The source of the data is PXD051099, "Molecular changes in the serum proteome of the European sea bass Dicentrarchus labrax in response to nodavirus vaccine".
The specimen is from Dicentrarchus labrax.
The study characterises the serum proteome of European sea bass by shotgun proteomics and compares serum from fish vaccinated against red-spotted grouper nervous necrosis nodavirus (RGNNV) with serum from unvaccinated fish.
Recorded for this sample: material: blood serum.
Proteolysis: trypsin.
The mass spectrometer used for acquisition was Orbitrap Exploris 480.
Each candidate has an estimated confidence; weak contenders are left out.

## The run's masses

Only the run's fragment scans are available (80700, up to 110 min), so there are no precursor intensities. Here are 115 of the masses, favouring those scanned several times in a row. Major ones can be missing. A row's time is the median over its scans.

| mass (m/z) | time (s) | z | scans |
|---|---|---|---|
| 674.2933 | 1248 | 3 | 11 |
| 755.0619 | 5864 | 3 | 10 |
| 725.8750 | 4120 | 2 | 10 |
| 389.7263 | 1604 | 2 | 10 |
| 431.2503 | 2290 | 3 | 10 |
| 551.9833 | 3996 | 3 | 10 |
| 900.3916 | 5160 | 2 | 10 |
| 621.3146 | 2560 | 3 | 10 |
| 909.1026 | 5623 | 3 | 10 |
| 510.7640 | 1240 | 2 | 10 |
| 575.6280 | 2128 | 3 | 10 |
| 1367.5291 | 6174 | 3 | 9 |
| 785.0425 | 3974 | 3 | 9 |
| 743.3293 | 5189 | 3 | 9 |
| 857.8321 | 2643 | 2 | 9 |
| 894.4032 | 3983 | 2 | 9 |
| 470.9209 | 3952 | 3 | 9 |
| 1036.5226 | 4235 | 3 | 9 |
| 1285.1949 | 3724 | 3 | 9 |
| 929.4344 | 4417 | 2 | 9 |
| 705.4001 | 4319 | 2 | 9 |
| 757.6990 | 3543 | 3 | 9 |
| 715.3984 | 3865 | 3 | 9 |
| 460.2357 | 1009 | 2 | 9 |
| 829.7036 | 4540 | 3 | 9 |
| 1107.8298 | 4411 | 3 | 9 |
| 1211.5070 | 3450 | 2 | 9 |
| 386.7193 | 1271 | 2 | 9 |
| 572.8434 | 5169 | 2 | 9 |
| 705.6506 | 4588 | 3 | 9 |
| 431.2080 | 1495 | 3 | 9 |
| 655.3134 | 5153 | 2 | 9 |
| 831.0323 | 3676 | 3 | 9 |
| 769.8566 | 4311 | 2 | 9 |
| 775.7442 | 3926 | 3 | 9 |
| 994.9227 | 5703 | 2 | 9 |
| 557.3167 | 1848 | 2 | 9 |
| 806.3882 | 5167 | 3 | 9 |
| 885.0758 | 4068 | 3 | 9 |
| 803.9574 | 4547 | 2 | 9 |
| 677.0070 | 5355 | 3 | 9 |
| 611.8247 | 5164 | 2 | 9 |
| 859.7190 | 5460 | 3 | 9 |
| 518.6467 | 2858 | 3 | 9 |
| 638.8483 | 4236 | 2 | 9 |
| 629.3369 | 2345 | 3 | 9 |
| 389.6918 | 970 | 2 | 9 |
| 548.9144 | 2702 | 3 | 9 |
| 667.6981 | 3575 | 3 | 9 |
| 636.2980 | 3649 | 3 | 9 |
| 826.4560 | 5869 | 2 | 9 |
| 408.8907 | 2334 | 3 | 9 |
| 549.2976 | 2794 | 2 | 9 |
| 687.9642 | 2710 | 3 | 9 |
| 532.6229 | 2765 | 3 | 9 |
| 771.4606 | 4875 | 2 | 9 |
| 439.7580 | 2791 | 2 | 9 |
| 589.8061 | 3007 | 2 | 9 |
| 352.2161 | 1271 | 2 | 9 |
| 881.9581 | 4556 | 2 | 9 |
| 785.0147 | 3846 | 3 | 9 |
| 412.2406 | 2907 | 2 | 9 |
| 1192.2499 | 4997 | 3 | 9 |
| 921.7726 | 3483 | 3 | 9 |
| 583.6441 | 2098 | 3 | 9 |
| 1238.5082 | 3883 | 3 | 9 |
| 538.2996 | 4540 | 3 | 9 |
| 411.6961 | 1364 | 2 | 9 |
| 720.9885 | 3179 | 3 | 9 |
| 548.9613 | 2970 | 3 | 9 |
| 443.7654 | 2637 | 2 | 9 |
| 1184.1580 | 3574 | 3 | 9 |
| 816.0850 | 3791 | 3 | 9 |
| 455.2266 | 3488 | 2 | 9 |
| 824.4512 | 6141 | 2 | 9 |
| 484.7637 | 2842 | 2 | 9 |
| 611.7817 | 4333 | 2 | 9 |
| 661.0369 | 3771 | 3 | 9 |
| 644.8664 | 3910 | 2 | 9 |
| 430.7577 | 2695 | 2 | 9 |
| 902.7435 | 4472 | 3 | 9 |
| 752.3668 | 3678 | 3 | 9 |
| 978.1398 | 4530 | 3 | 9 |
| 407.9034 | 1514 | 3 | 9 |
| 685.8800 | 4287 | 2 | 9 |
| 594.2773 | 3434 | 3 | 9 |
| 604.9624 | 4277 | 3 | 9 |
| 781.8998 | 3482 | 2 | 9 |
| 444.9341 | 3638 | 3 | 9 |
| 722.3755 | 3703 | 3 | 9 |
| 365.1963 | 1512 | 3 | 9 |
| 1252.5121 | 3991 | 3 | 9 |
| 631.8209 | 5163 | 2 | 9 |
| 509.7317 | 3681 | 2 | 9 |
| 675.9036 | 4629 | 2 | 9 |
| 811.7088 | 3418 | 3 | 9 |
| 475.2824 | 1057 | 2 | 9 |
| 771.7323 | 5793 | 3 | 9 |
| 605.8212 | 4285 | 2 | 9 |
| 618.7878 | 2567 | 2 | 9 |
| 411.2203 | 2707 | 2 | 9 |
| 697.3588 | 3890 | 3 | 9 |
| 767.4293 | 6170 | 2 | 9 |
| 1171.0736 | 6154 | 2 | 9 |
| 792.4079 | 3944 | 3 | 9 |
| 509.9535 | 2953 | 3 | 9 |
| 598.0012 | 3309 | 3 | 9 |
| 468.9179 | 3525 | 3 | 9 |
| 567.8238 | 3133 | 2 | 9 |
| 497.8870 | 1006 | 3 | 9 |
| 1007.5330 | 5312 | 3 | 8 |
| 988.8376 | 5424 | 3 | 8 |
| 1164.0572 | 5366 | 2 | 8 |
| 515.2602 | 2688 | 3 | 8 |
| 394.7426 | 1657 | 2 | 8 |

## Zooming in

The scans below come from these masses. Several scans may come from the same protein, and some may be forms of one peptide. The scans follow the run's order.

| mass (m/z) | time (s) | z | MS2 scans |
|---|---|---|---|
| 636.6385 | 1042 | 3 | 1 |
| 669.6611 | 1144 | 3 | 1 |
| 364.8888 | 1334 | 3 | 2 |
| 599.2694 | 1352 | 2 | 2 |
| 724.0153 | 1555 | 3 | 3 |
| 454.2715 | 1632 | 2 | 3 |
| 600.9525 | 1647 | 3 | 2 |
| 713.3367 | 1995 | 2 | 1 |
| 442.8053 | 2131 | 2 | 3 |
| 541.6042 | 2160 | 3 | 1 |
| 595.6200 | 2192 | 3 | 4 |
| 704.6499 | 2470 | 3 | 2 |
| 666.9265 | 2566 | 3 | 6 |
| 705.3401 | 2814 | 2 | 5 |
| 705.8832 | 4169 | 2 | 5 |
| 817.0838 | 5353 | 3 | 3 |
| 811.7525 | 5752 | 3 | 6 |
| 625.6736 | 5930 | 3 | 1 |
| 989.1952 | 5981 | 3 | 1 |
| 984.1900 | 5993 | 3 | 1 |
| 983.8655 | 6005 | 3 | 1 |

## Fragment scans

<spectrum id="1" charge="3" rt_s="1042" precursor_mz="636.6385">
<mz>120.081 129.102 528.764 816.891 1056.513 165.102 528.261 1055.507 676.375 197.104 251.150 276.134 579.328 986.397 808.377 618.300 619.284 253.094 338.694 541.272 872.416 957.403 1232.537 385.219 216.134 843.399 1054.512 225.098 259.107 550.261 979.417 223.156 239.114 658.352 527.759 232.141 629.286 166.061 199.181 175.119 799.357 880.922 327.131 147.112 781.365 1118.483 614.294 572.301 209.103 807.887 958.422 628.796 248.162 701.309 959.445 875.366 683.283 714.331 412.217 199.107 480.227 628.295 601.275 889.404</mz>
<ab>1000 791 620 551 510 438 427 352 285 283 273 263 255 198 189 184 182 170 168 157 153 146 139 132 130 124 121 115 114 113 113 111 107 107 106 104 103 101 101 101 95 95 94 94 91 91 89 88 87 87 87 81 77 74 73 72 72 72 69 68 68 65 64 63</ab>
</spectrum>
Putative IDs:
1. FQASRPSDGGDNPPPHTK (prob. 0.99)
Protein: SMB domain-containing protein (A0A8C4NZ37)
Fragment ions: 120.081: Imm-F, 129.102: y1-H2O, 147.112: y1, 248.162: y2, 259.107: b2-NH3, 276.134: b2, 327.131: int(DNP), 338.694: y6++, 385.219: y3, 572.301: b5-H2O, 579.328: y5, 676.375: y6, 781.365: y15++, 807.887: y16-H2O++, 808.377: y16-NH3++, 816.891: y16++, 872.416: y17-NH3++, 880.922: y17++, 889.404: b8, 1118.483: b11, 1232.537: b12

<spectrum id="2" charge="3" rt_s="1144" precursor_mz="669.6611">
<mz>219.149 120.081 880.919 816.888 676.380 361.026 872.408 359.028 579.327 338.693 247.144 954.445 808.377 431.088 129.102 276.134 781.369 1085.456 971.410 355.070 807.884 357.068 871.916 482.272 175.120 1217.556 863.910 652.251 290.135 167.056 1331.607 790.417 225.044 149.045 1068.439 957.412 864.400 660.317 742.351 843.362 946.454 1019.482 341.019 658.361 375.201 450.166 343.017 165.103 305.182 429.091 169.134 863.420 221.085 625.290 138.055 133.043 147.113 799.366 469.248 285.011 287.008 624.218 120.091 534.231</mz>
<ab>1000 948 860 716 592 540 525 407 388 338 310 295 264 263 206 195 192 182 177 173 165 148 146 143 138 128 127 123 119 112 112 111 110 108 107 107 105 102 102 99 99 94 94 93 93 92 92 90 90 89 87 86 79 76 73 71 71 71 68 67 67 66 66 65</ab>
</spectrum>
Against scan 1, this peptide measures about 99.07 Da heavier. Recurring here: that scan's y1, y5, y6, y6++, y15++, y16++ and y17++. Moved by the same mass: scan 1's b2 to 375.201 (b3 here), b11 to 1217.556 (b12 here), b12 to 1331.607 (b13 here).
Putative IDs:
1. VFQASRPSDGGDNPPPHTK (prob. 0.99)
Protein: SMB domain-containing protein (A0A8C4NZ37)
Fragment ions: 120.081: Imm-F, 129.102: y1-H2O, 147.113: y1, 219.149: a2, 247.144: b2, 276.134: int(FQ), 338.693: y6++, 375.201: b3, 482.272: y4, 579.327: y5, 658.361: y6-H2O, 676.380: y6, 781.369: y15++, 790.417: y7, 807.884: y16-H2O++, 808.377: y16-NH3++, 816.888: y16++, 871.916: y17-H2O++, 872.408: y17-NH3++, 880.919: y17++, 954.445: y18++, 1019.482: y10, 1217.556: b12, 1331.607: b13

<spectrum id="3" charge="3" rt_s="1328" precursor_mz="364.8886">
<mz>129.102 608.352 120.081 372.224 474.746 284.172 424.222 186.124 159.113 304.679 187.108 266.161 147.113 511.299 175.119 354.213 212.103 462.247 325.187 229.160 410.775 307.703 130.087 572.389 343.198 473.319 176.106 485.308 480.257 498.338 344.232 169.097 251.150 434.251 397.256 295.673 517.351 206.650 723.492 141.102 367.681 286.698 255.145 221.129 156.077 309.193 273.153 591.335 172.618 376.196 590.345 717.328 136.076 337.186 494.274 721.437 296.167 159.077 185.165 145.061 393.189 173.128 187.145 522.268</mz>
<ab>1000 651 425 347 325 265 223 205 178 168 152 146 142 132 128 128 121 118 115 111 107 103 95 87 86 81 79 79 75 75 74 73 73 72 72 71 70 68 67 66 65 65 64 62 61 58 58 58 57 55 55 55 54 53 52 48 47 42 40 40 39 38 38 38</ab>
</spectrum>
Putative IDs:
1. GKSVIPNIHK (prob. 0.99)
Protein: SMB domain-containing protein (A0A8C4NZ37)
Fragment ions: 129.102: y1-H2O, 130.087: y1-NH3, 147.113: y1, 169.097: b2-NH3, 186.124: b2, 255.145: b3-H2O, 266.161: y2-H2O, 273.153: b3, 284.172: y2, 296.167: y5-NH3++, 304.679: y5++, 325.187: int(IPN), 344.232: a4, 354.213: b4-H2O, 372.224: b4, 397.256: y3, 462.247: int(PNIH), 485.308: b5, 494.274: y4-NH3, 511.299: y4, 608.352: y5, 721.437: y6

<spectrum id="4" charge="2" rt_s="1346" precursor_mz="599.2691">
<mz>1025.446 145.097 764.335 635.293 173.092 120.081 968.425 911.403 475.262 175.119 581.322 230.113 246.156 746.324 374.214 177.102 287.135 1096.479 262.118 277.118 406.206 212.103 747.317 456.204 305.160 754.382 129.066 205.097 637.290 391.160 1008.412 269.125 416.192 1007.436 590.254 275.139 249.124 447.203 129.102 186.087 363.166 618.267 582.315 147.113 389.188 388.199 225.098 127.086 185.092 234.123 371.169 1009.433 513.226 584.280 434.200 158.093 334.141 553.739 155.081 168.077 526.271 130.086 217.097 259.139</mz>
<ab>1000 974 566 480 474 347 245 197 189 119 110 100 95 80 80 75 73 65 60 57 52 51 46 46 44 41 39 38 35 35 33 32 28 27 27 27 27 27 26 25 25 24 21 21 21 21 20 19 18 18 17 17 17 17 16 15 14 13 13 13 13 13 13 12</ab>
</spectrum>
Putative IDs:
1. TAGGFEC(+57.02)TQAR (prob. 0.99)
Protein: SMB domain-containing protein (A0A8C4NZ37)
Fragment ions: 120.081: Imm-F, 129.066: int(AG), 145.097: a2, 155.081: b2-H2O, 158.093: y1-NH3, 173.092: b2, 175.119: y1, 177.102: int(GF-CO), 186.087: int(AGG), 205.097: int(GF), 212.103: b3-H2O, 230.113: b3, 246.156: y2, 249.124: int(FE-CO), 259.139: a4, 262.118: int(GGF), 269.125: b4-H2O, 277.118: int(FE), 287.135: b4, 334.141: int(GFE), 374.214: y3, 391.160: int(GGFE), 406.206: a5, 416.192: b5-H2O, 434.200: b5, 447.203: y7-H2O++, 456.204: y7++, 475.262: y4, 513.226: y9++, 618.267: y5-NH3, 635.293: y5, 746.324: y6-H2O, 764.335: y6, 911.403: y7, 968.425: y8, 1007.436: y9-H2O, 1008.412: y9-NH3, 1025.446: y9, 1096.479: y10

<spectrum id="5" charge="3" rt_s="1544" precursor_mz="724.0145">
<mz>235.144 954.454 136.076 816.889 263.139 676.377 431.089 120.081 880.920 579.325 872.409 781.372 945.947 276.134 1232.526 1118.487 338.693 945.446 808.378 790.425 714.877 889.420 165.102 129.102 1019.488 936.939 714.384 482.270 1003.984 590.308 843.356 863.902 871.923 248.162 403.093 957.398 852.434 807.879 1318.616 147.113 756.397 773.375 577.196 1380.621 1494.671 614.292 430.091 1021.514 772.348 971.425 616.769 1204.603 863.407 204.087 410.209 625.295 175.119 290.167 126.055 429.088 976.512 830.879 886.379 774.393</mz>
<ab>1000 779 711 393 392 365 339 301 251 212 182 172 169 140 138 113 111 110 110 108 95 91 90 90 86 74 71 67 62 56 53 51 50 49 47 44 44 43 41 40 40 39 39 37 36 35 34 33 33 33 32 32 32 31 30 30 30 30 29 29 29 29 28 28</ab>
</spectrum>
Compared with scan 2, this peptide measures about 163.06 Da heavier. The peaks in common include that scan's y6, y6++, y7, y10, y15++, y16++, y17++ and y18++. Moved by the same mass: that scan's b2 to 410.209 (b3 here), b12 to 1380.621 (b13 here), b13 to 1494.671 (b14 here).
Putative IDs:
1. YVFQASRPSDGGDNPPPHTK (prob. 0.99)
Protein: SMB domain-containing protein (A0A8C4NZ37)
Fragment ions: 120.081: Imm-F, 129.102: y1-H2O, 136.076: Imm-Y, 147.113: y1, 235.144: a2, 248.162: y2, 263.139: b2, 276.134: int(FQ), 290.167: y5++, 338.693: y6++, 410.209: b3, 482.270: y4, 579.325: y5, 676.377: y6, 781.372: y15++, 790.425: y7, 807.879: y16-H2O++, 808.378: y16-NH3++, 816.889: y16++, 852.434: b7, 871.923: y17-H2O++, 872.409: y17-NH3++, 880.920: y17++, 945.446: y9-NH3, 945.947: y18-NH3++, 954.454: y18++, 1003.984: y19++, 1019.488: y10, 1318.616: y13, 1380.621: b13, 1494.671: b14

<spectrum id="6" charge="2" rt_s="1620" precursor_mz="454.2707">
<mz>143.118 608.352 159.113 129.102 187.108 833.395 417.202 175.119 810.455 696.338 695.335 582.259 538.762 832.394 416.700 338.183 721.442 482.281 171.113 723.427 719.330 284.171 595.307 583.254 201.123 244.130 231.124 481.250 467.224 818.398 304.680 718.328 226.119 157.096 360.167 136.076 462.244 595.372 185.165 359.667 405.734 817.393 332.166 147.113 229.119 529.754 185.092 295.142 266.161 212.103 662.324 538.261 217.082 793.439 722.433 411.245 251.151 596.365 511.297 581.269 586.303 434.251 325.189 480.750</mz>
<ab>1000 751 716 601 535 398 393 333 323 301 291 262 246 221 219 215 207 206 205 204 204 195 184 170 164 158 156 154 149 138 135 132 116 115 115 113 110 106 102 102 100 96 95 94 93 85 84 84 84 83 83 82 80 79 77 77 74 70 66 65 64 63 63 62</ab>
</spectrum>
Compared with scan 3, the neutral mass is about 185.12 Da lighter. Recurring here: scan 3's y1, y2, y5, y5++ and y6. Moved by the same mass: scan 3's b4 to 187.108 (b2 here).
Putative IDs:
1. SVIPNIHK (prob. 0.99)
Protein: SMB domain-containing protein (A0A8C4NZ37)
Fragment ions: 129.102: y1-H2O, 147.113: y1, 159.113: a2, 187.108: b2, 266.161: y2-H2O, 284.171: y2, 304.680: y5++, 325.189: int(IPN), 462.244: int(PNIH), 608.352: y5, 721.442: y6

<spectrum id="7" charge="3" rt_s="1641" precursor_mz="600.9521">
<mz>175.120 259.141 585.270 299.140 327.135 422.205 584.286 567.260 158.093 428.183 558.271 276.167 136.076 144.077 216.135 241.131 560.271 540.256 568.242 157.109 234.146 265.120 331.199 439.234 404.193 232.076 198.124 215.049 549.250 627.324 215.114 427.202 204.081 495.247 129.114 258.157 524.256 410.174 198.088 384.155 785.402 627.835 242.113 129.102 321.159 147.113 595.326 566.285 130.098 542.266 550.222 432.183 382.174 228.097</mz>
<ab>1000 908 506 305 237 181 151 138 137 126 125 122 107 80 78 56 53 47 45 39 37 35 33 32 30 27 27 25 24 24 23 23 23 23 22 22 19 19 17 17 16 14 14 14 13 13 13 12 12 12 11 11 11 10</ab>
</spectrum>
Putative IDs:
1. AC(+57.02)GTSAPYM(+15.99)RPVYPSK (prob. 0.35)
2. none of these (prob. 0.65)
Protein: SMB domain-containing protein (A0A8C4NZ37), if the peptide is right
Fragment ions: 129.102: y1-H2O, 129.114: Imm-R, 136.076: Imm-Y, 147.113: y1, 204.081: a2, 216.135: y2-H2O, 232.076: b2, 234.146: y2, 331.199: y3, 595.326: y10-CH4SO++, 627.324: y10++, 785.402: y14++

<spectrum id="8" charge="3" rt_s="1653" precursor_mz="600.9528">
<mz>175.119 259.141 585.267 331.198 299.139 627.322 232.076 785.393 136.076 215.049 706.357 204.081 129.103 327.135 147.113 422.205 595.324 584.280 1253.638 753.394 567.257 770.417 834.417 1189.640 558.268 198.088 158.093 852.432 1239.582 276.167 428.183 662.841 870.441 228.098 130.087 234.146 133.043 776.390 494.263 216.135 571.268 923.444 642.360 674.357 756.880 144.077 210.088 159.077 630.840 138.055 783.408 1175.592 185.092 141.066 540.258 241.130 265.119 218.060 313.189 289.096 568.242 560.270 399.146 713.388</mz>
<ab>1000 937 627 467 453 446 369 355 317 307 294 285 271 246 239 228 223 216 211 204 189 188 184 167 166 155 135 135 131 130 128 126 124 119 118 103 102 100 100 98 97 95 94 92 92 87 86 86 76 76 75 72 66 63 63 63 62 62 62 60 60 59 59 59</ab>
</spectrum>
Putative IDs:
1. AC(+57.02)GTSAPYM(+15.99)RPVYPSK (prob. 0.99)
Protein: SMB domain-containing protein (A0A8C4NZ37)
Fragment ions: 129.103: y1-H2O, 130.087: y1-NH3, 133.043: Imm-C(cam), 136.076: Imm-Y, 147.113: y1, 204.081: a2, 216.135: y2-H2O, 232.076: b2, 234.146: y2, 289.096: b3, 313.189: y3-H2O, 331.198: y3, 494.263: y4, 595.324: y10-CH4SO++, 627.322: y10++, 630.840: y11-CH4SO++, 662.841: y11++, 674.357: y12-CH4SO++, 706.357: y12++, 753.394: y14-CH4SO++, 756.880: y13++, 776.390: y14-H2O++, 785.393: y14++, 1189.640: y10-CH4SO, 1253.638: y10

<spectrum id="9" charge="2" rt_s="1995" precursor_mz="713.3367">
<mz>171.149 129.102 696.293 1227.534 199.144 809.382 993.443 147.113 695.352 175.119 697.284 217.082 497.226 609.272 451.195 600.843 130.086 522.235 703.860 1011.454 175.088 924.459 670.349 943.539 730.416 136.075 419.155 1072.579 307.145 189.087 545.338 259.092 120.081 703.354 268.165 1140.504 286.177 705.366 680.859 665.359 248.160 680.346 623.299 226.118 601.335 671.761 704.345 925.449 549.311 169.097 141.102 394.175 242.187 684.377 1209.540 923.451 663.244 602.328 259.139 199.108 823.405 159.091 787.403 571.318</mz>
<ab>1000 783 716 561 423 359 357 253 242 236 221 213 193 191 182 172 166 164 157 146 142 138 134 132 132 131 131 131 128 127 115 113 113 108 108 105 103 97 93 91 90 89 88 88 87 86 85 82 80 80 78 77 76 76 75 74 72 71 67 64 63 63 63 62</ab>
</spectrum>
Putative IDs:
1. VVSEW(+15.99)ISSAGSC(+57.02)K (prob. 0.90)
Protein: SMB domain-containing protein (A0A8C4NZ37)
Fragment ions: 129.102: y1-H2O, 130.086: y1-NH3, 147.113: y1, 159.091: Imm-W, 171.149: a2, 189.087: int(SE-CO), 199.144: b2, 217.082: int(SE), 268.165: b3-H2O, 286.177: b3, 307.145: y2, 394.175: y3, 419.155: int(SEW(+15.99)), 451.195: y4, 497.226: y9-H2O++, 522.235: y5, 609.272: y6, 696.293: y7, 809.382: y8, 993.443: y9-H2O, 1011.454: y9, 1140.504: y10, 1227.534: y11

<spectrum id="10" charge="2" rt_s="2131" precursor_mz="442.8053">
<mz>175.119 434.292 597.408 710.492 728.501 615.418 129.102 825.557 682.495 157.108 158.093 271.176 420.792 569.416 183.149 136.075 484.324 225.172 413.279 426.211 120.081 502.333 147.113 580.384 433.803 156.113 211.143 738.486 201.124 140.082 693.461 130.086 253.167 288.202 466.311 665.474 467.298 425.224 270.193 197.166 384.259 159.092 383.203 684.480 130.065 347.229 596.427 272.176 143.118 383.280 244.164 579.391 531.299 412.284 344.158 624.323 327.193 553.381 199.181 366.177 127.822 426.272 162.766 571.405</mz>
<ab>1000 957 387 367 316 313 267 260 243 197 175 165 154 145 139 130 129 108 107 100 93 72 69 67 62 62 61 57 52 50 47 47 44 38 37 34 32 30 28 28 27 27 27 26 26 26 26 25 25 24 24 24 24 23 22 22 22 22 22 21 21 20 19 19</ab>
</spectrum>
Putative IDs:
1. RILTILR (prob. 0.99)
Protein: SMB domain-containing protein (A0A8C4NZ37)
Fragment ions: 157.108: y1-H2O, 158.093: y1-NH3, 175.119: y1, 253.167: b2-NH3, 270.193: b2, 271.176: y2-NH3, 288.202: y2, 383.280: b3, 384.259: y3-NH3, 433.803: parent-H2O++, 434.292: parent-NH3++, 466.311: b4-H2O, 467.298: b4-NH3, 484.324: b4, 502.333: y4, 569.416: a5, 579.391: b5-H2O, 580.384: b5-NH3, 597.408: b5, 615.418: y5, 682.495: a6, 693.461: b6-NH3, 710.492: b6, 728.501: y6

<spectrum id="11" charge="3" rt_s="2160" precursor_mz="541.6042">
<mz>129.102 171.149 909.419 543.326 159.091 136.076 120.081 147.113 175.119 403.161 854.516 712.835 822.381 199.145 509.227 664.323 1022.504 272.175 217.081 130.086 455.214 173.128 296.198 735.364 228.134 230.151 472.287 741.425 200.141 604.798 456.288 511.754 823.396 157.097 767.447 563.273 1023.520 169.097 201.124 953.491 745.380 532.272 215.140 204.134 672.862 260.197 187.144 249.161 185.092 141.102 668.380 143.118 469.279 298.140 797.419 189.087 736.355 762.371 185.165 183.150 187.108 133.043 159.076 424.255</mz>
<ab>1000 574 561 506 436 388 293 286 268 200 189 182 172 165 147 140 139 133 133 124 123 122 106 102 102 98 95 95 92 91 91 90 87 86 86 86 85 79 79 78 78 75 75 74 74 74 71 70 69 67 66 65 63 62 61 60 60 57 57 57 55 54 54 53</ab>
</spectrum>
Putative IDs:
1. VVSEWISSAGSC(+57.02)KGR (prob. 0.99)
Protein: SMB domain-containing protein (A0A8C4NZ37)
Fragment ions: 133.043: Imm-C(cam), 159.091: Imm-W, 171.149: a2, 175.119: y1, 199.145: b2, 403.161: int(SEW), 455.214: y9++, 511.754: y10++, 604.798: y11++, 664.323: y6, 712.835: y13++, 735.364: y7, 762.371: y14++, 822.381: y8, 909.419: y9, 1022.504: y10

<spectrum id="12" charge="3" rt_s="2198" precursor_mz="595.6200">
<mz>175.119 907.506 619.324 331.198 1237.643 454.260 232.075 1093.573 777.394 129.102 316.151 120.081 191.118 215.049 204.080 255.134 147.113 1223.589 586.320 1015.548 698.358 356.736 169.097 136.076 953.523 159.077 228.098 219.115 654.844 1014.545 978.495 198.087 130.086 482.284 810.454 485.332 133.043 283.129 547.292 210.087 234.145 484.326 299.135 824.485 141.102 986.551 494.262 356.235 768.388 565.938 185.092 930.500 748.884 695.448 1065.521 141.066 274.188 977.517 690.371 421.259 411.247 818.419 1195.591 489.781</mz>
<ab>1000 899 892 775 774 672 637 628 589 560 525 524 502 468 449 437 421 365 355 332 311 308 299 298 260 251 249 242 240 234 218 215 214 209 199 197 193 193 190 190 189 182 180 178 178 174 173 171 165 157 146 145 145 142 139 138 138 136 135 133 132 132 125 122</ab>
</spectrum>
Against scan 8, the neutral mass is about 16.00 Da lighter. The peaks in common include that scan's b2, y1, y2, y3 and y4. Shifted by that mass, divided by the ion's charge: that scan's y10 to 1237.643, y10++ to 619.324, y11++ to 654.844, y12++ to 698.358, y13++ to 748.884.
Putative IDs:
1. AC(+57.02)GTSAPYMRPVYPSK (prob. 0.99)
Protein: SMB domain-containing protein (A0A8C4NZ37)
Fragment ions: 129.102: y1-H2O, 130.086: y1-NH3, 133.043: Imm-C(cam), 136.076: Imm-Y, 147.113: y1, 204.080: a2, 232.075: b2, 234.145: y2, 331.198: y3, 494.262: y4, 619.324: y10++, 654.844: y11++, 698.358: y12++, 748.884: y13++, 768.388: y14-H2O++, 777.394: y14++, 977.517: y8, 1237.643: y10

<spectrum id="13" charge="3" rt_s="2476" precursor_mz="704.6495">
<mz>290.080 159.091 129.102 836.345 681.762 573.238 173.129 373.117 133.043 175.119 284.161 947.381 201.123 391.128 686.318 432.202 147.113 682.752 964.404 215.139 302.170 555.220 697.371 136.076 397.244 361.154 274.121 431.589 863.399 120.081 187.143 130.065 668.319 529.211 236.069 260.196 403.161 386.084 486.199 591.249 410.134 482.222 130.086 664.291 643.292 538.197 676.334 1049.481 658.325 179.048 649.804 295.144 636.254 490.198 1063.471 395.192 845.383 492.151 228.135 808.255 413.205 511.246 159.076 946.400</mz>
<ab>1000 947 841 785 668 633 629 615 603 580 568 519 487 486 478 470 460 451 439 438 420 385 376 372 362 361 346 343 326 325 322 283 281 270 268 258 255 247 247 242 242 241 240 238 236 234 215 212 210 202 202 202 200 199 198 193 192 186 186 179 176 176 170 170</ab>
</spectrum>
Putative IDs:
1. SLC(+57.02)KGETSWVQGDC(+57.02)EDIK (prob. 0.99)
Protein: SMB domain-containing protein (A0A8C4NZ37)
Fragment ions: 129.102: y1-H2O, 130.086: y1-NH3, 133.043: Imm-C(cam), 147.113: y1, 159.091: Imm-W, 173.129: a2, 201.123: b2, 260.196: y2, 361.154: b3, 432.202: b8++, 664.291: y5, 836.345: y7, 845.383: b8-H2O, 863.399: b8, 946.400: y8-H2O, 947.381: y8-NH3, 964.404: y8, 1049.481: b9, 1063.471: y9

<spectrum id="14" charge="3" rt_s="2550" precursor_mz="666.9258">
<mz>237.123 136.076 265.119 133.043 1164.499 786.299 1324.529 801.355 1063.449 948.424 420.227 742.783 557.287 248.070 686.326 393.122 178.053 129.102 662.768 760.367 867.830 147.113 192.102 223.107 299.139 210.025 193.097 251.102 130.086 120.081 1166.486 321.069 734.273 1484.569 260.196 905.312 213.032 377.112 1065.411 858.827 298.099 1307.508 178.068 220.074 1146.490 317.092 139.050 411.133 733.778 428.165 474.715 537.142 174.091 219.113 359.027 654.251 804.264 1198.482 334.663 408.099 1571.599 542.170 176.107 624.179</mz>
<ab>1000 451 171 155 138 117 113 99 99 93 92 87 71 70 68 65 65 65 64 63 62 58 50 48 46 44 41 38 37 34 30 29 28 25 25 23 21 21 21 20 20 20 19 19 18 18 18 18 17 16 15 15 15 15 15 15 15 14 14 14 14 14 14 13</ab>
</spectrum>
Putative IDs:
1. TYYSC(+57.02)C(+57.02)TDFDEHC(+57.02)LK (prob. 0.99)
Protein: SMB domain-containing protein (A0A8C4NZ37)
Fragment ions: 120.081: Imm-F, 129.102: y1-H2O, 130.086: y1-NH3, 133.043: Imm-C(cam), 136.076: Imm-Y, 147.113: y1, 220.074: int(SC(+57.02)-CO), 223.107: int(YS-CO), 237.123: a2, 248.070: int(SC(+57.02)), 251.102: int(YS), 260.196: y2, 265.119: b2, 298.099: int(HC(+57.02)), 321.069: int(C(+57.02)C(+57.02)), 334.663: y5-H2O++, 377.112: int(C(+57.02)TD), 393.122: int(YSC(+57.02)-H2O), 408.099: int(SC(+57.02)C(+57.02)), 411.133: int(YSC(+57.02)), 420.227: y3, 474.715: y7++, 537.142: int(C(+57.02)C(+57.02)TD), 542.170: int(DEHC(+57.02)), 557.287: y4, 654.251: y10-NH3++, 662.768: y10++, 686.326: y5, 733.778: y11-H2O++, 734.273: y11-NH3++, 742.783: y11++, 786.299: y12++, 801.355: y6, 858.827: y13-H2O++, 867.830: y13++, 948.424: y7, 1063.449: y8, 1146.490: y9-H2O, 1164.499: y9, 1307.508: y10-NH3, 1324.529: y10, 1484.569: y11, 1571.599: y12

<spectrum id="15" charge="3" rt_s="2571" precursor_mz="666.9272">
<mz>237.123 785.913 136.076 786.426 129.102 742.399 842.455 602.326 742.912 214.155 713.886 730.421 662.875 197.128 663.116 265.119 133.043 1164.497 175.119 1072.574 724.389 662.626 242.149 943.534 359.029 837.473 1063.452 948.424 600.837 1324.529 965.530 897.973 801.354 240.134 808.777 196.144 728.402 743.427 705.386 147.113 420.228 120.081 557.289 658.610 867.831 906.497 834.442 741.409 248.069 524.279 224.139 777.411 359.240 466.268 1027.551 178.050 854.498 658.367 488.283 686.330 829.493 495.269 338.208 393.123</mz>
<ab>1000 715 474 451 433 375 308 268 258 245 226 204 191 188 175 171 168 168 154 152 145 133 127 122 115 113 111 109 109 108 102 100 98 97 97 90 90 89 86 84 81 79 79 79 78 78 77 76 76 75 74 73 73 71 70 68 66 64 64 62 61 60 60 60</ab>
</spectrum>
Same precursor as scan 14 and at about the same time. The peaks in common include that scan's y4, y5, y6, y7, y8, y9, y10 and y13++.
Putative IDs:
1. TYYSC(+57.02)C(+57.02)TDFDEHC(+57.02)LK (prob. 0.99)
Protein: SMB domain-containing protein (A0A8C4NZ37)
Fragment ions: 120.081: Imm-F, 129.102: y1-H2O, 133.043: Imm-C(cam), 136.076: Imm-Y, 147.113: y1, 237.123: a2, 265.119: b2, 420.228: y3, 557.289: y4, 686.330: y5, 801.354: y6, 867.831: y13++, 948.424: y7, 1063.452: y8, 1164.497: y9, 1324.529: y10

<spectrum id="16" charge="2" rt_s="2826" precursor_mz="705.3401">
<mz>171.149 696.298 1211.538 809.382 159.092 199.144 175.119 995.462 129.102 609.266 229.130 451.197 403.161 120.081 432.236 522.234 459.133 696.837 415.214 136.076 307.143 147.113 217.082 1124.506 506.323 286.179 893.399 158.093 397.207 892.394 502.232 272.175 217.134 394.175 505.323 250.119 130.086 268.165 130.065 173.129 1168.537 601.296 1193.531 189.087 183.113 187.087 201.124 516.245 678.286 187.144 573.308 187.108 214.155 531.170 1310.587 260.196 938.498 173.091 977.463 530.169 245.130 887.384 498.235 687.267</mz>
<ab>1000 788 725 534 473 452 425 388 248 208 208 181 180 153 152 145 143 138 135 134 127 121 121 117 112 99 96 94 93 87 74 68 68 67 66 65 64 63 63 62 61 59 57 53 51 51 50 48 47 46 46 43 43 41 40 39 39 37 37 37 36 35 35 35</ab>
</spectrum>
Against scan 9, this peptide measures about 15.99 Da lighter. The peaks in common include scan 9's y1, y2, y3, y4, y5, y6, y7 and y8. Moved by the same mass: that scan's y9 to 995.462, y10 to 1124.506, y11 to 1211.538.
Putative IDs:
1. VVSEWISSAGSC(+57.02)K (prob. 0.99)
Protein: SMB domain-containing protein (A0A8C4NZ37)
Fragment ions: 129.102: y1-H2O, 130.086: y1-NH3, 147.113: y1, 159.092: Imm-W, 171.149: a2, 173.129: int(IS-CO), 183.113: int(IS-H2O), 187.108: int(VS), 189.087: int(SE-CO), 199.144: b2, 201.124: int(IS), 217.082: int(SE), 268.165: b3-H2O, 286.179: b3, 307.143: y2, 394.175: y3, 397.207: b4-H2O, 403.161: int(SEW), 415.214: b4, 451.197: y4, 498.235: y9++, 502.232: int(VSEW), 516.245: int(SEWI), 522.234: y5, 601.296: b5, 609.266: y6, 678.286: y7-H2O, 696.298: y7, 809.382: y8, 995.462: y9, 1124.506: y10, 1193.531: y11-H2O, 1211.538: y11

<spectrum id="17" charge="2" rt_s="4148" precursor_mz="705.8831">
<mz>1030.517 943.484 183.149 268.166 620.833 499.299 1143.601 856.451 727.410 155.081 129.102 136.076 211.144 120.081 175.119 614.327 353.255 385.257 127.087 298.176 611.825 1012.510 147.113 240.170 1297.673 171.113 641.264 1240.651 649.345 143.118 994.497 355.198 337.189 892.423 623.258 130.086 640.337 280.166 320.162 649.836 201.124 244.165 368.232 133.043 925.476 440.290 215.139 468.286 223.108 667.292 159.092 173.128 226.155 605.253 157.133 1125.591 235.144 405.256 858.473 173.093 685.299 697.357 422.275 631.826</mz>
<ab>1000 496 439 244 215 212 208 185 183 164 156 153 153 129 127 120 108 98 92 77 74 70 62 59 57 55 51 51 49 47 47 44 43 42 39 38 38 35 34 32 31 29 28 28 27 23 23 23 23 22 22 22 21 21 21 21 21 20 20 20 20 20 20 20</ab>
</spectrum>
Putative IDs:
1. LGPLSSELDNPLR (prob. 0.99)
Protein: SMB domain-containing protein (A0A8C4NZ37)
Fragment ions: 127.087: int(GP-CO), 143.118: a2, 155.081: int(GP), 171.113: b2, 173.128: int(LS-CO), 175.119: y1, 183.149: int(PL-CO), 201.124: int(LS), 211.144: int(PL), 240.170: a3, 268.166: b3, 280.166: int(PLS-H2O), 298.176: int(PLS), 355.198: int(GPLS), 368.232: y3-NH3, 385.257: y3, 440.290: a5, 468.286: b5, 499.299: y4, 611.825: y11-H2O++, 614.327: y5, 620.833: y11++, 640.337: y12-H2O++, 649.345: y12++, 727.410: y6, 856.451: y7, 925.476: y8-H2O, 943.484: y8, 1012.510: y9-H2O, 1030.517: y9, 1125.591: y10-H2O, 1143.601: y10, 1240.651: y11, 1297.673: y12

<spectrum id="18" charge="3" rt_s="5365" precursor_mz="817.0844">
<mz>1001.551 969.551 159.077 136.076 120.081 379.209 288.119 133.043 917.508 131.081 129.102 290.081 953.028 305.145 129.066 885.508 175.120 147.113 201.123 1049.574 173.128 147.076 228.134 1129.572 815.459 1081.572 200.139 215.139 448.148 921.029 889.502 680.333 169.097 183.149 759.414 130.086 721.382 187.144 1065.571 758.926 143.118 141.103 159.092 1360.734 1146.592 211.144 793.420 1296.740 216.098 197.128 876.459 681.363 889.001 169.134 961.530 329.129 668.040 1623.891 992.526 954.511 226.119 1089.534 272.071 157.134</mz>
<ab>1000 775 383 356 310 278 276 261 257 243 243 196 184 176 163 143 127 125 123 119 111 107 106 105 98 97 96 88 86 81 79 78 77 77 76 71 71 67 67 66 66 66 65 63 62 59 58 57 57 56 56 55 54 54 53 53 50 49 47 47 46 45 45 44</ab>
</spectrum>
Putative IDs:
1. SAEC(+57.02)PAGFIRPPLIM(+15.99)LSVDGFR (prob. 0.99)
Protein: SMB domain-containing protein (A0A8C4NZ37)
Fragment ions: 120.081: Imm-F, 129.066: int(AG), 131.081: a2, 133.043: Imm-C(cam), 141.103: int(PA-CO), 159.077: b2, 169.097: int(PA), 173.128: int(LS-CO), 175.120: y1, 183.149: int(PL-CO), 201.123: int(LS), 211.144: int(PL), 226.119: int(PAG), 272.071: int(EC(+57.02)-H2O), 288.119: b3, 290.081: int(EC(+57.02)), 329.129: int(C(+57.02)PA), 379.209: y3, 448.148: b4, 680.333: y6, 721.382: y19+++, 758.926: y13++, 793.420: y7, 815.459: y14++, 876.459: b16-H2O++, 885.508: y16-CH4SO++, 889.001: y15++, 889.502: y15++ iso1, 917.508: y16++, 921.029: y17-CH4SO++, 953.028: y17++, 969.551: y18-CH4SO++, 1001.551: y18++, 1049.574: y19-CH4SO++, 1081.572: y19++, 1089.534: b10, 1129.572: b21-NH3++, 1296.740: y12-CH4SO, 1360.734: y12

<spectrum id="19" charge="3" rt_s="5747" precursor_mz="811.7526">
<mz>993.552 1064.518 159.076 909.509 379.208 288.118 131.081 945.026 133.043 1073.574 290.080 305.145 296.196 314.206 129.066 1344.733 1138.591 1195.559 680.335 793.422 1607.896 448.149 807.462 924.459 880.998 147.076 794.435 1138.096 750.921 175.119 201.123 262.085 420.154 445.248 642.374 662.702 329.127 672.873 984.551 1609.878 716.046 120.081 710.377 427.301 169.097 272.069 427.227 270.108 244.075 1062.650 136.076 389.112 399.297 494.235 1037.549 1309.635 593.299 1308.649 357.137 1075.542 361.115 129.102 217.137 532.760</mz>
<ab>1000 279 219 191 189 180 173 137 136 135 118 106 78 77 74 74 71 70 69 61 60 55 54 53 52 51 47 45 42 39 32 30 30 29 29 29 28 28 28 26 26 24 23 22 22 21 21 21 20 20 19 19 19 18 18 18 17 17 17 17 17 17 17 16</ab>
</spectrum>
Compared with scan 18, this peptide measures about 16.00 Da lighter. Shared peaks include scan 18's b2, b3, b4, y1, y3, y6 and y7. Shifted by that mass, divided by the ion's charge: that scan's y12 to 1344.733, y13++ to 750.921, y14++ to 807.462, y15++ to 880.998, y16++ to 909.509.
Putative IDs:
1. SAEC(+57.02)PAGFIRPPLIMLSVDGFR (prob. 0.99)
Protein: SMB domain-containing protein (A0A8C4NZ37)
Fragment ions: 120.081: Imm-F, 129.066: int(AG), 131.081: a2, 133.043: Imm-C(cam), 159.076: b2, 169.097: int(PA), 175.119: y1, 262.085: int(EC(+57.02)-CO), 270.108: b3-H2O, 272.069: int(EC(+57.02)-H2O), 288.118: b3, 290.080: int(EC(+57.02)), 329.127: int(C(+57.02)PA), 361.115: int(AEC(+57.02)), 379.208: y3, 420.154: a4, 445.248: int(IMLS), 448.149: b4, 494.235: y4, 593.299: y5, 642.374: int(PAGFIR), 672.873: y12++, 680.335: y6, 716.046: y19+++, 750.921: y13++, 793.422: y7, 807.462: y14++, 880.998: y15++, 909.509: y16++, 924.459: y8, 945.026: y17++, 984.551: y18-H2O++, 993.552: y18++, 1037.549: y9, 1073.574: y19++, 1138.096: y20++, 1138.591: y20++ iso1, 1344.733: y12
Probably mixed in: ISLLMPEMFVAGSAR, charge 2, m/z 811.42; its peaks: 201.123: b2, 314.206: b3, 1064.518: y10, 1195.559: y11, 1308.649: y12

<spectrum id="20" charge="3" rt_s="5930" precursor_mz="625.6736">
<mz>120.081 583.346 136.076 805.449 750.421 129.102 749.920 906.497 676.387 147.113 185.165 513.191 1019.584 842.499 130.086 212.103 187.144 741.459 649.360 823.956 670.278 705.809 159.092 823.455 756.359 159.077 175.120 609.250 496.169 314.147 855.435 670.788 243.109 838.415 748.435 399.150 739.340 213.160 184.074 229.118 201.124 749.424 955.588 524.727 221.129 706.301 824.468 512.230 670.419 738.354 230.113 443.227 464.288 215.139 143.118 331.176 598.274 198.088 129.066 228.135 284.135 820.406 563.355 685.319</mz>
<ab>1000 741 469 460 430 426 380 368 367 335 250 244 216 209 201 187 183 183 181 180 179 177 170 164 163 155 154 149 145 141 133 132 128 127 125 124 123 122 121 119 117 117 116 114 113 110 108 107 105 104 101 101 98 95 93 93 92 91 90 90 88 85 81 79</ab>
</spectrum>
Putative IDs:
1. AGTFFWPWVIPLERR (prob. 0.90)
Protein: SMB domain-containing protein (A0A8C4NZ37)
Fragment ions: 120.081: Imm-F, 129.066: b2, 159.092: Imm-W, 175.120: y1, 212.103: b3-H2O, 230.113: b3, 583.346: y9++, 676.387: y10++, 749.920: y11++, 750.421: y11++ iso1, 823.455: y12++, 823.956: y12++ iso1
Probably mixed in: GGTNINQAVLTGVEM(+15.99)LLK, charge 3, m/z 625.34; its peaks: 147.113: y1, 443.227: b5, 649.360: y5, 805.449: y7, 855.435: b9, 906.497: y8, 1019.584: y9

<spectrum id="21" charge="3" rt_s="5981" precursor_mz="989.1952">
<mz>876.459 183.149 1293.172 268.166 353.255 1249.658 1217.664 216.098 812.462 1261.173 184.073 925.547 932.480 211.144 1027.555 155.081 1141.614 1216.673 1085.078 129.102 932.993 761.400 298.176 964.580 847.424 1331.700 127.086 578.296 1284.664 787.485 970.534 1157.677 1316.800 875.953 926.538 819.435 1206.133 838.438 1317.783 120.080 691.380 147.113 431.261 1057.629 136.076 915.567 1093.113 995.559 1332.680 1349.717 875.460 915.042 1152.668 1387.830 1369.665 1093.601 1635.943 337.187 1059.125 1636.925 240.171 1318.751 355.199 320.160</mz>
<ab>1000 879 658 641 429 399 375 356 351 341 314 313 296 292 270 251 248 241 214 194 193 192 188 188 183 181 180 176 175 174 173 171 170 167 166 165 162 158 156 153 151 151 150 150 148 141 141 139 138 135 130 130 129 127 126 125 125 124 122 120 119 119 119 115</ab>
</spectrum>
Putative IDs:
1. LGPLSSELDNPLREIDNIIGQLM(+15.99)NGLK (prob. 0.99)
Protein: SMB domain-containing protein (A0A8C4NZ37)
Fragment ions: 127.086: int(GP-CO), 129.102: y1-H2O, 147.113: y1, 155.081: int(GP), 183.149: int(PL-CO), 211.144: int(PL), 240.171: a3, 268.166: b3, 298.176: int(PLS), 355.199: int(GPLS), 431.261: y4, 578.296: y5, 691.380: y6, 761.400: b14++, 812.462: y8-CH4SO, 819.435: y7, 875.460: b16++, 876.459: y8, 925.547: y9-CH4SO, 932.480: b17++, 970.534: y17++, 995.559: y18-CH4SO++, 1027.555: y18++, 1085.078: y19++, 1141.614: y20++, 1152.668: y11-CH4SO, 1206.133: y21++, 1216.673: y11, 1249.658: y22++, 1261.173: y23-CH4SO++, 1284.664: y23-NH3++, 1293.172: y23++, 1331.700: y12, 1349.717: y24++

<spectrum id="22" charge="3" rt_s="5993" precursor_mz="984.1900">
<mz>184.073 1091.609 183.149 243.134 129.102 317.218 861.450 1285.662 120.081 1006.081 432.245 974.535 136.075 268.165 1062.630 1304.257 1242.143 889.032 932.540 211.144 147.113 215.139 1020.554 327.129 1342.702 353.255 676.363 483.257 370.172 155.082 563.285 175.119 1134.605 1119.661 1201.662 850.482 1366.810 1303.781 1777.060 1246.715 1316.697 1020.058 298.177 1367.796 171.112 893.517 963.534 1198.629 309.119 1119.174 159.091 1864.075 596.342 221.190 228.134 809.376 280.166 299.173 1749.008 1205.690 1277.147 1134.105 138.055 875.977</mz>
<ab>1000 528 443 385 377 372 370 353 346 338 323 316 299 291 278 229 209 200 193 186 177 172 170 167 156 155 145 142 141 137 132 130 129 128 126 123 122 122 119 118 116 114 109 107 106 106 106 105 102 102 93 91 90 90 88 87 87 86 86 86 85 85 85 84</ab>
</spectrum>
Compared with scan 21, this peptide measures about 15.02 Da lighter. Recurring here: that scan's b3 and y1. Shifted by that mass: that scan's y5 to 563.285, y6 to 676.363, y8 to 861.450, y11 to 1201.662, y12 to 1316.697.
Putative IDs:
1. LGPLSSELDNPLREIDNIIGQLMN(+0.98)GLK (prob. 0.99)
Protein: SMB domain-containing protein (A0A8C4NZ37)
Fragment ions: 129.102: y1-H2O, 147.113: y1, 171.112: b2, 268.165: b3, 280.166: int(PLS-H2O), 298.177: int(PLS), 299.173: int(IGQ), 317.218: y3, 327.129: int(DNP), 432.245: y4, 563.285: y5, 676.363: y6, 861.450: y8, 974.535: y9, 1020.058: y18++, 1020.554: y18++ iso1, 1134.105: y20++, 1134.605: y20++ iso1, 1198.629: y21++, 1201.662: y11, 1242.143: y22++, 1277.147: y23-NH3++, 1285.662: y23++, 1316.697: y12

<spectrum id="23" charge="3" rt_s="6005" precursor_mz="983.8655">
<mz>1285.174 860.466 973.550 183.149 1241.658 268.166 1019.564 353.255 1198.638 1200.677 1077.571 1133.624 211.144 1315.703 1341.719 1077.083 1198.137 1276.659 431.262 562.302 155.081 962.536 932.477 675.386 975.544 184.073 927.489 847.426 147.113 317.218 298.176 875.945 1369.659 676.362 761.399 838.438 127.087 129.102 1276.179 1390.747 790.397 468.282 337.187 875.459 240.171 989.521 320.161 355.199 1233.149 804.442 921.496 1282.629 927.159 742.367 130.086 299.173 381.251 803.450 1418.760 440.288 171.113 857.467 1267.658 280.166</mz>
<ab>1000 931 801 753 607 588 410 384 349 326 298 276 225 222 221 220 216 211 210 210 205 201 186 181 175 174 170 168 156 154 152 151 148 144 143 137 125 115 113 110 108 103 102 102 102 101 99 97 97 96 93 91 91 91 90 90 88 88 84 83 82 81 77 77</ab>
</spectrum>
Against scan 22, this peptide measures about 0.97 Da lighter. Shared peaks include that scan's b2, b3, y1 and y3. Moved by the same mass: that scan's y4 to 431.262, y5 to 562.302, y6 to 675.386, y8 to 860.466, y9 to 973.550.
Putative IDs:
1. LGPLSSELDNPLREIDNIIGQLMNGLK (prob. 0.99)
Protein: SMB domain-containing protein (A0A8C4NZ37)
Fragment ions: 127.087: int(GP-CO), 129.102: y1-H2O, 130.086: y1-NH3, 147.113: y1, 155.081: int(GP), 171.113: b2, 183.149: int(PL-CO), 211.144: int(PL), 240.171: a3, 268.166: b3, 280.166: int(PLS-H2O), 298.176: int(PLS), 299.173: int(IGQ), 317.218: y3, 353.255: a4, 355.199: int(GPLS), 381.251: b4, 431.262: y4, 440.288: a5, 468.282: b5, 562.302: y5, 675.386: y6, 761.399: b14++, 803.450: y7, 857.467: y15++, 860.466: y8, 875.459: b16++, 927.159: y25+++, 927.489: y25+++ iso1, 932.477: b17++, 962.536: y17++, 973.550: y9, 1019.564: y18++, 1077.083: y19++, 1133.624: y20++, 1198.137: y21++, 1198.638: y21++ iso1, 1200.677: y11, 1233.149: y22-NH3++, 1241.658: y22++, 1276.659: y23-NH3++, 1285.174: y23++, 1315.703: y12, 1341.719: y24++, 1418.760: y26++

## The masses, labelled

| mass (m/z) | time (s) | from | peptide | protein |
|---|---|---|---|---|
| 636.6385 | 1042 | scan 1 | FQASRPSDGGDNPPPHTK | SMB domain-containing protein (A0A8C4NZ37) |
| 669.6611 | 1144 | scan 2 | VFQASRPSDGGDNPPPHTK | SMB domain-containing protein (A0A8C4NZ37) |
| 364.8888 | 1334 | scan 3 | GKSVIPNIHK | SMB domain-containing protein (A0A8C4NZ37) |
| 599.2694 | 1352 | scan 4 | TAGGFEC(+57.02)TQAR | SMB domain-containing protein (A0A8C4NZ37) |
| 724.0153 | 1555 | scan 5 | YVFQASRPSDGGDNPPPHTK | SMB domain-containing protein (A0A8C4NZ37) |
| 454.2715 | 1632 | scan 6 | SVIPNIHK | SMB domain-containing protein (A0A8C4NZ37) |
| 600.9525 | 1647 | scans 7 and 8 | AC(+57.02)GTSAPYM(+15.99)RPVYPSK | SMB domain-containing protein (A0A8C4NZ37) |
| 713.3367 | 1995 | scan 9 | VVSEW(+15.99)ISSAGSC(+57.02)K | SMB domain-containing protein (A0A8C4NZ37) |
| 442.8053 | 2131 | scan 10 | RILTILR | SMB domain-containing protein (A0A8C4NZ37) |
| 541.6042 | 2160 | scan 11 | VVSEWISSAGSC(+57.02)KGR | SMB domain-containing protein (A0A8C4NZ37) |
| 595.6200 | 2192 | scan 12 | AC(+57.02)GTSAPYMRPVYPSK | SMB domain-containing protein (A0A8C4NZ37) |
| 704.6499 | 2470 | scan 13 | SLC(+57.02)KGETSWVQGDC(+57.02)EDIK | SMB domain-containing protein (A0A8C4NZ37) |
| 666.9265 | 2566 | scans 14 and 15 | TYYSC(+57.02)C(+57.02)TDFDEHC(+57.02)LK | SMB domain-containing protein (A0A8C4NZ37) |
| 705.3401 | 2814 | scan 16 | VVSEWISSAGSC(+57.02)K | SMB domain-containing protein (A0A8C4NZ37) |
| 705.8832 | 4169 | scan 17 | LGPLSSELDNPLR | SMB domain-containing protein (A0A8C4NZ37) |
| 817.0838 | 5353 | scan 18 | SAEC(+57.02)PAGFIRPPLIM(+15.99)LSVDGFR | SMB domain-containing protein (A0A8C4NZ37) |
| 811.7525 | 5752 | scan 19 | SAEC(+57.02)PAGFIRPPLIMLSVDGFR | SMB domain-containing protein (A0A8C4NZ37) |
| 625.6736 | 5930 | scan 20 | AGTFFWPWVIPLERR | SMB domain-containing protein (A0A8C4NZ37) |
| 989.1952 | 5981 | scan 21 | LGPLSSELDNPLREIDNIIGQLM(+15.99)NGLK | SMB domain-containing protein (A0A8C4NZ37) |
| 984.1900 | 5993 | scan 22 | LGPLSSELDNPLREIDNIIGQLMN(+0.98)GLK | SMB domain-containing protein (A0A8C4NZ37) |
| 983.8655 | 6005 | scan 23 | LGPLSSELDNPLREIDNIIGQLMNGLK | SMB domain-containing protein (A0A8C4NZ37) |

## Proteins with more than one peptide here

- Scans 1, 2, 3, 4, 5, 6, 8, 9, 10, 11, 12, 13, 14, 15, 16, 17, 18, 19, 20, 21, 22 and 23: 16 peptides of SMB domain-containing protein (A0A8C4NZ37). These scans cover residues 107-141, 161-186, 215-254, 261-270, 273-288, 350-370 and 397-423 of its 940 residues. Scan 7 may belong here too.